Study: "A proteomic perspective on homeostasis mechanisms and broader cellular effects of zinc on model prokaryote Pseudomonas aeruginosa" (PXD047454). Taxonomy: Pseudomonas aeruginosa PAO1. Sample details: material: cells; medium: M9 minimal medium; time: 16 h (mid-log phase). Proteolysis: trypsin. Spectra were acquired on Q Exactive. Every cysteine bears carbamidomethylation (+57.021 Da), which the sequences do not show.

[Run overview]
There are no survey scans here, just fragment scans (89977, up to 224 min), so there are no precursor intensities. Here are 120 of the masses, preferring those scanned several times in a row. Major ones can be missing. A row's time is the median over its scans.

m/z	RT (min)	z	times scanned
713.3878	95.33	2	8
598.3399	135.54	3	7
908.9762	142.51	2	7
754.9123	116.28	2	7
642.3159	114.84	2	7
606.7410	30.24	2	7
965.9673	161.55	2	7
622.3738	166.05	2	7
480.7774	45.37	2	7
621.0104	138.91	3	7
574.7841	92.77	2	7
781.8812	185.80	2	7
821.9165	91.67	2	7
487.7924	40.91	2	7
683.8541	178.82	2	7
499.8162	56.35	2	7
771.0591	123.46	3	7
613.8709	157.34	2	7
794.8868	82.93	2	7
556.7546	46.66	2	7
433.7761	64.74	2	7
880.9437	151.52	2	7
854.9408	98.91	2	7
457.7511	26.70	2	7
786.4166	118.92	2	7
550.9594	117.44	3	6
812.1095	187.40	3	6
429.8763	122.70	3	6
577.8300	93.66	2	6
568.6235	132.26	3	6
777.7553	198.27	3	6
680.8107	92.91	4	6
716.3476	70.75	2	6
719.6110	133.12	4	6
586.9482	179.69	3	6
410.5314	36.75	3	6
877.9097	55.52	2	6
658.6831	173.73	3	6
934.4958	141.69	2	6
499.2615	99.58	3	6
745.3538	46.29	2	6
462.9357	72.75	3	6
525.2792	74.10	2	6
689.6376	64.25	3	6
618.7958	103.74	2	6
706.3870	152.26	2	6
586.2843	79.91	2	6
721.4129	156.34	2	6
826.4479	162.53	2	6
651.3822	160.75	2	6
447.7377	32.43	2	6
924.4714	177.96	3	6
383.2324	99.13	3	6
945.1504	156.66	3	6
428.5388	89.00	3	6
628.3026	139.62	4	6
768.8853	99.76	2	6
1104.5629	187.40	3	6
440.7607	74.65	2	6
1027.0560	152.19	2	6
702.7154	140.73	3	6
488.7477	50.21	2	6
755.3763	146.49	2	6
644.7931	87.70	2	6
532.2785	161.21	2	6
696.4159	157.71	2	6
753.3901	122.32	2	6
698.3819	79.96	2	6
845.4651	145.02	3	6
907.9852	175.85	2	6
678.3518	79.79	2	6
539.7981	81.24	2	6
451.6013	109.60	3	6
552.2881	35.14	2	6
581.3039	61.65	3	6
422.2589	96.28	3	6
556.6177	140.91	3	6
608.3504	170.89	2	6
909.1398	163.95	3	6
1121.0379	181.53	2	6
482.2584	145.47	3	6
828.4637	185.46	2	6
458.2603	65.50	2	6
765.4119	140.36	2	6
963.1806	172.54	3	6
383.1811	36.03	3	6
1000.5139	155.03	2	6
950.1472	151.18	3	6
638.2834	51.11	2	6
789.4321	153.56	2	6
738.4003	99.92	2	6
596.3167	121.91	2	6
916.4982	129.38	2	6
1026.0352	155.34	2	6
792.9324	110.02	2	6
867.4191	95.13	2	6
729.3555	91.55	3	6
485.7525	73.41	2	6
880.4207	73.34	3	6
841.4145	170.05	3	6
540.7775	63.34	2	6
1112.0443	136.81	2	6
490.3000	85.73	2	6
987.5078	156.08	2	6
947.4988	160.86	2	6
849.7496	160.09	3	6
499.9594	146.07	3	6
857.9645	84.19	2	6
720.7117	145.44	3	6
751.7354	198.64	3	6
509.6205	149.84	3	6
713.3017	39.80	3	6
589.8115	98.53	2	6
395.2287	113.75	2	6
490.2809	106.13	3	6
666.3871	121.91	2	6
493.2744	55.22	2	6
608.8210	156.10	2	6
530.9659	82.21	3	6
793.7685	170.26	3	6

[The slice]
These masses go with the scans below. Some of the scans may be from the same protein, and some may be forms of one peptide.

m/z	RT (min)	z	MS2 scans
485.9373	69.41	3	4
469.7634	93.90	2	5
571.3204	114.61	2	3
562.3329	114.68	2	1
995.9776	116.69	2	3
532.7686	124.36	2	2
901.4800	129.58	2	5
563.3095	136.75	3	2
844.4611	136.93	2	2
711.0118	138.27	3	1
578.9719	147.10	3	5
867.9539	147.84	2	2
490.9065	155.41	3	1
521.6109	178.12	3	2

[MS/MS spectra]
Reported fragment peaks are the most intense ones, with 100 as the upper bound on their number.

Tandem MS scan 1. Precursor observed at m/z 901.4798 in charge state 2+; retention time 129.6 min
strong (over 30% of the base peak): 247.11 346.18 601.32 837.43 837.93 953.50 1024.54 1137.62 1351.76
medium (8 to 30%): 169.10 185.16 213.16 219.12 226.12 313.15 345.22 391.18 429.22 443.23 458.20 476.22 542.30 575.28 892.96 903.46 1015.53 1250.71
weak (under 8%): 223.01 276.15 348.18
Peak assignments: {"276.15": "y2+ +EK", "391.18": "y3+ +D", "601.32": "y5+ +PL", "1015.53": "y9+", "213.16": "b2+ +VL", "185.16": "a2+", "892.96": "p-NH3++"}
Suggested sequence: VLPAGSYVIATEPLDEK (fairly high, 90%)
Protein: Probable oxidoreductase (PA5309, Q9HTP5)

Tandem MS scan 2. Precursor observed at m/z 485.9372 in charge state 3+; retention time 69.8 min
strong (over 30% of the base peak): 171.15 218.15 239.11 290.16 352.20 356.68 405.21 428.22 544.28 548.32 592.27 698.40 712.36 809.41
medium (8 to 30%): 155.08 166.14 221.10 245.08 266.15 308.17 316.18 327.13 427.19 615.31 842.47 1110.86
Peak assignments: {"218.15": "y2+ +AK", "544.28": "y5+ +PND", "615.31": "y6+ +A", "712.36": "y7+ +P", "356.68": "y7++", "809.41": "y8+ +P", "405.21": "y8++", "239.11": "b2+ +HT", "352.20": "b3+ +L", "548.32": "b5+ +PV", "221.10": "b2-H2O+", "266.15": "int PPA", "327.13": "int PND", "592.27": "int PPAPND"}
Suggested sequence: HTLPVVPPAPNDAK (high, 99%)
Protein: Probable outer membrane protein (PA4974, Q9HUJ1)

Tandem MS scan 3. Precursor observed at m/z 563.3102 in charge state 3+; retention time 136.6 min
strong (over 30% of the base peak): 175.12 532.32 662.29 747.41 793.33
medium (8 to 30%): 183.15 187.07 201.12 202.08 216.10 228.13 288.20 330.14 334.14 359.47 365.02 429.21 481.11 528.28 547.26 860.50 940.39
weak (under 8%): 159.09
Peak assignments: {"175.12": "y1+ +R", "532.32": "y4+ +PLF", "747.41": "y6+ +SQ", "860.50": "y7+ +L", "202.08": "b2+ +NS", "330.14": "b3+ +Q", "429.21": "b4+ +V", "528.28": "b5+ +V", "201.12": "int LS", "216.10": "int SQ", "228.13": "int QV"}
Suggested sequence: NSQVVQATLSQPLFR (high, 99%)
Protein: Probable outer membrane protein (PA4974, Q9HUJ1)

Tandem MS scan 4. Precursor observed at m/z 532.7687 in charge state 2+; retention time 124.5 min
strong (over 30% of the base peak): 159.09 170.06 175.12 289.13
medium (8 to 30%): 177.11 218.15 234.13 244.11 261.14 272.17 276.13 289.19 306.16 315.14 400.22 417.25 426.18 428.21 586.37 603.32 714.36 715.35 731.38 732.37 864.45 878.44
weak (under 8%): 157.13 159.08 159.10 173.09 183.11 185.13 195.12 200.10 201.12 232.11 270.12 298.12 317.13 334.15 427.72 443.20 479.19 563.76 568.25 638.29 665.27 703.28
Peak assignments: {"218.15": "y2+ +AK", "289.19": "y3+ +A", "417.25": "y4+ +Q", "603.32": "y5+ +W", "731.38": "y6+ +Q", "878.44": "y7+ +F", "334.15": "b2+ +WF", "201.12": "y2-NH3+", "400.22": "y4-NH3+", "714.36": "y6-NH3+", "306.16": "a2+", "443.20": "int QWQ", "159.09": "imm. W"}
Suggested sequence: WFQWQAAK (high, 99%)
Protein: Probable outer membrane protein (PA4974, Q9HUJ1)

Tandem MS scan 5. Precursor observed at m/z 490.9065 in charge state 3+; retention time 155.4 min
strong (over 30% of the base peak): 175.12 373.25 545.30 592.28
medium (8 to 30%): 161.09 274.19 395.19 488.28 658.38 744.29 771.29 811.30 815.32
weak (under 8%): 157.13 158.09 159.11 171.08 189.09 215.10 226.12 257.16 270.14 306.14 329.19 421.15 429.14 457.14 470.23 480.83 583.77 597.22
Peak assignments: no assignments
Suggested sequence: unknown

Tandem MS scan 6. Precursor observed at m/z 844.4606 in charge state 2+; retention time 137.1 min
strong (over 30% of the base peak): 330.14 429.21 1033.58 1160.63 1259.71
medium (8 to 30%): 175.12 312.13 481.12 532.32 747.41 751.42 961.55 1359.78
The same neutral mass as scan 3, at another charge and at about the same time. Shared peaks include that scan's b3+, b4+, y1+, y4+ and y6+.
Peak assignments: {"175.12": "y1+ +R", "532.32": "y4+ +PLF", "747.41": "y6+ +SQ", "961.55": "y8+ +TL", "1160.63": "y10+ +QA", "1259.71": "y11+ +V", "330.14": "b3+ +NSQ", "429.21": "b4+ +V", "312.13": "b3-H2O+"}
Suggested sequence: NSQVVQATLSQPLFR (high, 99%)
Protein: Probable outer membrane protein (PA4974, Q9HUJ1)

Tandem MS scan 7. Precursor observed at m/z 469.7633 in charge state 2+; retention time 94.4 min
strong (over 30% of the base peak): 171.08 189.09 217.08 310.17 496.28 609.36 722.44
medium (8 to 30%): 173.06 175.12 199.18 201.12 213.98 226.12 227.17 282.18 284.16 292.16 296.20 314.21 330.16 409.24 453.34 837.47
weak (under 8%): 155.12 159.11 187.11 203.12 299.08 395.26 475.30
Peak assignments: {"310.17": "y2+ +YK", "409.24": "y3+ +V", "496.28": "y4+ +S", "609.36": "y5+ +I", "722.44": "y6+ +L", "837.47": "y7+ +D", "217.08": "b2+ +TD", "330.16": "b3+ +L", "292.16": "y2-H2O+", "189.09": "a2+", "159.11": "int SV-CO", "187.11": "int SV", "199.18": "int LI-CO", "201.12": "int IS", "227.17": "int LI", "296.20": "int LIS-H2O", "314.21": "int LIS"}
Suggested sequence: TDLISVYK (high, 99%)
Protein: Probable outer membrane protein (PA4974, Q9HUJ1)

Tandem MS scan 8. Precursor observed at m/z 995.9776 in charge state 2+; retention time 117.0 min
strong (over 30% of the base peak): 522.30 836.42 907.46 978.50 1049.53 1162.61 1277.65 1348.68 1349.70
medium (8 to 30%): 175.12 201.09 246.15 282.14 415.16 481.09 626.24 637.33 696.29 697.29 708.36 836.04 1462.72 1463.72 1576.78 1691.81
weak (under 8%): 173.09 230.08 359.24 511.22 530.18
Peak assignments: {"175.12": "y1+ +R", "246.15": "y2+ +A", "359.24": "y3+ +L", "522.30": "y4+ +Y", "637.33": "y5+ +D", "708.36": "y6+ +A", "836.42": "y7+ +Q", "907.46": "y8+ +A", "978.50": "y9+ +A", "1049.53": "y10+ +A", "1162.61": "y11+ +L", "1277.65": "y12+ +D", "1348.68": "y13+ +A", "1462.72": "y14+ +N", "1576.78": "y15+ +N", "1691.81": "y16+ +D", "201.09": "b2+ +EA", "282.14": "b3-H2O+", "511.22": "b5-H2O+", "626.24": "b6-NH3+", "696.29": "b7-H2O+", "697.29": "b7-NH3+", "173.09": "a2+", "230.08": "int DN", "415.16": "int DNNA", "1349.70": "y13+ isotope", "1463.72": "y14+ isotope"}
Suggested sequence: EAVDNNADLAAAQADYLAR (high, 99%)
Protein: Probable outer membrane protein (PA4974, Q9HUJ1)

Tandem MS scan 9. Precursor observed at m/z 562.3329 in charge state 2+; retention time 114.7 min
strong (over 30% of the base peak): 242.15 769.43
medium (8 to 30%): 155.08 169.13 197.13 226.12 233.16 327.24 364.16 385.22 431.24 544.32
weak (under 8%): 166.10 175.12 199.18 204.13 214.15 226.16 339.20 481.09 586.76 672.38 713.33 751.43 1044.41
Peak assignments: {"175.12": "y1+ +R", "431.24": "y5+", "544.32": "y6+ +L", "672.38": "y7+ +Q", "769.43": "y8+ +P", "385.22": "y8++", "242.15": "b3+ +AGL", "214.15": "a3+", "226.12": "int PQ", "339.20": "int LPQ"}
Suggested sequence: AGLLPQLGAGAR (high, 99%)
Protein: Probable outer membrane protein (PA4974, Q9HUJ1)

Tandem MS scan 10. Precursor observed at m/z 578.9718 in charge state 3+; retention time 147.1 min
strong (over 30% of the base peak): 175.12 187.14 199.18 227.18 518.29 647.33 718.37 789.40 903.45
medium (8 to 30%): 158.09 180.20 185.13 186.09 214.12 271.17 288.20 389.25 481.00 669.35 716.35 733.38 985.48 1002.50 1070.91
Peak assignments: {"175.12": "y1+ +R", "288.20": "y2+ +L", "389.25": "y3+ +T", "518.29": "y4+ +E", "647.33": "y5+ +E", "718.37": "y6+ +A", "789.40": "y7+ +A", "903.45": "y8+ +N", "1002.50": "y9+ +V", "227.18": "b2+ +LL", "733.38": "b7+", "158.09": "y1-NH3+", "271.17": "y2-NH3+", "985.48": "y9-NH3+", "716.35": "b7-NH3+", "199.18": "a2+", "185.13": "int LA", "186.09": "int NA", "214.12": "int VN"}
Suggested sequence: LLASNYAVNAAEETLR (high, 99%)
Protein: Probable outer membrane protein (PA4974, Q9HUJ1)

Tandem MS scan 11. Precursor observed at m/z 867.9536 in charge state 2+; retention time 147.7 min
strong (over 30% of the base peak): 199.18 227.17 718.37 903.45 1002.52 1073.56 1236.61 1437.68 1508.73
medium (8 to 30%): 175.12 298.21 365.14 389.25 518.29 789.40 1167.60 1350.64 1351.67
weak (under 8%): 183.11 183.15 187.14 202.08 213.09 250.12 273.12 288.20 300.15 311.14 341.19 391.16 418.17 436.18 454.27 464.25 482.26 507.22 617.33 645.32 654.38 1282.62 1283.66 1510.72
Same neutral mass as scan 10, at another charge. The peaks in common include that scan's y1+, y2+, y3+, y4+, y6+, y7+, y8+ and y9+.
Peak assignments: {"175.12": "y1+ +R", "288.20": "y2+ +L", "389.25": "y3+ +T", "518.29": "y4+ +E", "718.37": "y6+ +AE", "789.40": "y7+ +A", "903.45": "y8+ +N", "1002.52": "y9+ +V", "1073.56": "y10+ +A", "1236.61": "y11+ +Y", "1437.68": "y13+ +SN", "1508.73": "y14+ +A", "227.17": "b2+ +LL", "298.21": "b3+ +A", "482.26": "b5-NH3+", "645.32": "b6-NH3+", "199.18": "a2+", "202.08": "int SN", "273.12": "int ASN", "365.14": "int SNY", "436.18": "int ASNY"}
Suggested sequence: LLASNYAVNAAEETLR (high, 99%)
Protein: Probable outer membrane protein (PA4974, Q9HUJ1)

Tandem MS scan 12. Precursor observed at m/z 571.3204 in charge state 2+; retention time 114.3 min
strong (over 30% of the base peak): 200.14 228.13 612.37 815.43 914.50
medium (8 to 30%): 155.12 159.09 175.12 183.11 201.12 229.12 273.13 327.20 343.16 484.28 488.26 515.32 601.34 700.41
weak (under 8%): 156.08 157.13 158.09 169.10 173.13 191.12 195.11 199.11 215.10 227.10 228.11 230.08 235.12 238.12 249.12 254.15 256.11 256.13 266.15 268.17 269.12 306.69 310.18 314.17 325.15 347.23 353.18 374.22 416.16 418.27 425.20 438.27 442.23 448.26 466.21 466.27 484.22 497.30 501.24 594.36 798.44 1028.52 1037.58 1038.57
Peak assignments: {"175.12": "y1+ +R", "374.22": "y3+ +AQ", "488.26": "y4+ +N", "601.34": "y5+ +L", "700.41": "y6+ +V", "815.43": "y7+ +D", "914.50": "y8+ +V", "228.13": "b2+ +NI", "327.20": "b3+ +V", "442.23": "b4+ +D", "158.09": "y1-NH3+", "310.18": "b3-NH3+", "200.14": "a2+", "215.10": "int VD", "314.17": "int VDV"}
Suggested sequence: NIVDVLNAQR (high, 99%)
Protein: Probable outer membrane protein (PA4974, Q9HUJ1)

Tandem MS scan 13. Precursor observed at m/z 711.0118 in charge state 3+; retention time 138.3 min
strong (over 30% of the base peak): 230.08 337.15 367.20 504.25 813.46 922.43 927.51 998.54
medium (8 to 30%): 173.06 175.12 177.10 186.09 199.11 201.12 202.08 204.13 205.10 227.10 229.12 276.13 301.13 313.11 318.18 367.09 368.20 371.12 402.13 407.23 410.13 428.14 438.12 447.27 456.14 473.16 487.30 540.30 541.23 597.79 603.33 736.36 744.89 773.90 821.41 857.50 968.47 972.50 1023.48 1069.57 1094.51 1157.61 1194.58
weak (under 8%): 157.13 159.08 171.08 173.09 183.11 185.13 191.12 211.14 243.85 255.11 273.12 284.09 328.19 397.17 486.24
Peak assignments: {"204.13": "y2+ +GK", "367.20": "y3+ +Y", "504.25": "y4+ +H", "603.33": "y5+ +V", "813.46": "y7+ +PL", "407.23": "y7++", "927.51": "y8+ +N", "998.54": "y9+ +A", "1069.57": "y10+ +A", "744.89": "y14++", "173.06": "b2+ +GD", "402.13": "b4+ +ND", "473.16": "b5+ +A", "456.14": "b5-NH3+", "276.13": "int GFA", "318.18": "int LGF", "447.27": "int PLVH"}
Suggested sequence: GDNDALGFANSAANPLVHYGK (high, 99%)
Protein: Probable outer membrane protein (PA4974, Q9HUJ1)

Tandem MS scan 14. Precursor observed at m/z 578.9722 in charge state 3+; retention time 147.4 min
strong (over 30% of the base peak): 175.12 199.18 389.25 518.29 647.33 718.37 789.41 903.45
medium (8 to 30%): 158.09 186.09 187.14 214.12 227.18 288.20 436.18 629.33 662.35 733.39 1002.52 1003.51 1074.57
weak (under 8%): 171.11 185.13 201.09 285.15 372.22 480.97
Same precursor as scan 10 and at about the same time. The peaks in common include scan 10's y2+, y3+, y4+, y5+, y6+, y7+, y8+ and y9+.
Peak assignments: {"175.12": "y1+ +R", "288.20": "y2+ +L", "389.25": "y3+ +T", "518.29": "y4+ +E", "647.33": "y5+ +E", "718.37": "y6+ +A", "789.41": "y7+ +A", "903.45": "y8+ +N", "1002.52": "y9+ +V", "227.18": "b2+ +LL", "662.35": "b6+", "733.39": "b7+ +A", "158.09": "y1-NH3+", "372.22": "y3-NH3+", "629.33": "y5-H2O+", "199.18": "a2+", "171.11": "int AV", "185.13": "int LA", "186.09": "int NA", "201.09": "int AE", "214.12": "int VN", "285.15": "int AVN", "436.18": "int ASNY"}
Suggested sequence: LLASNYAVNAAEETLR (high, 99%)
Protein: Probable outer membrane protein (PA4974, Q9HUJ1)

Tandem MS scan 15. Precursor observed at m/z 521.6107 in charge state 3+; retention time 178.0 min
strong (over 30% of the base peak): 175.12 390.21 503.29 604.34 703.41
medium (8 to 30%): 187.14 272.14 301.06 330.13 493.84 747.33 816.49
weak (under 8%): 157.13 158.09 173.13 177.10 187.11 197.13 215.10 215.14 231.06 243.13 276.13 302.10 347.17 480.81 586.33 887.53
Peak assignments: {"175.12": "y1+ +R", "390.21": "y3+ +TN", "503.29": "y4+ +L", "604.34": "y5+ +T", "703.41": "y6+ +V", "816.49": "y7+ +L", "887.53": "y8+ +A", "215.10": "b2+ +VD", "330.13": "b3+ +D", "747.33": "b7+", "158.09": "y1-NH3+", "272.14": "y2-NH3+", "586.33": "y5-H2O+", "187.11": "a2+", "187.14": "int TL-CO", "197.13": "int TL-H2O", "215.14": "int TL", "231.06": "int DD", "276.13": "int FQ", "302.10": "int DDA", "347.17": "int AFQ"}
Suggested sequence: VDDAFQALVTLTNR (high, 99%)
Protein: Probable outer membrane protein (PA4974, Q9HUJ1)

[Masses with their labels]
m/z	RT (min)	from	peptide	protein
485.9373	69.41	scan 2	HTLPVVPPAPNDAK	Probable outer membrane protein (Q9HUJ1)
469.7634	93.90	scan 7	TDLISVYK	Probable outer membrane protein (Q9HUJ1)
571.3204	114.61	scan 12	NIVDVLNAQR	Probable outer membrane protein (Q9HUJ1)
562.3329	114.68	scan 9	AGLLPQLGAGAR	Probable outer membrane protein (Q9HUJ1)
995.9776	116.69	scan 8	EAVDNNADLAAAQADYLAR	Probable outer membrane protein (Q9HUJ1)
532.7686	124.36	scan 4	WFQWQAAK	Probable outer membrane protein (Q9HUJ1)
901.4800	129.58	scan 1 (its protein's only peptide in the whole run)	VLPAGSYVIATEPLDEK	Probable oxidoreductase (Q9HTP5) (rests on one peptide)
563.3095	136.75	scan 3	NSQVVQATLSQPLFR	Probable outer membrane protein (Q9HUJ1)
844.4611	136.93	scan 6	NSQVVQATLSQPLFR	Probable outer membrane protein (Q9HUJ1)
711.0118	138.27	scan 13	GDNDALGFANSAANPLVHYGK	Probable outer membrane protein (Q9HUJ1)
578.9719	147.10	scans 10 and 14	LLASNYAVNAAEETLR	Probable outer membrane protein (Q9HUJ1)
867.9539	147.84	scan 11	LLASNYAVNAAEETLR	Probable outer membrane protein (Q9HUJ1)
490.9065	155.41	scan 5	unknown	-
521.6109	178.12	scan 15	VDDAFQALVTLTNR	Probable outer membrane protein (Q9HUJ1)

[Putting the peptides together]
- Scans 2, 3, 4, 6, 7, 8, 9, 10, 11, 12, 13, 14 and 15: 10 peptides of Probable outer membrane protein (PA4974, Q9HUJ1). These scans cover residues 30-56, 65-76, 94-108, 112-119, 206-219, 229-242, 255-270, 289-309 and 400-409 of its 482 residues.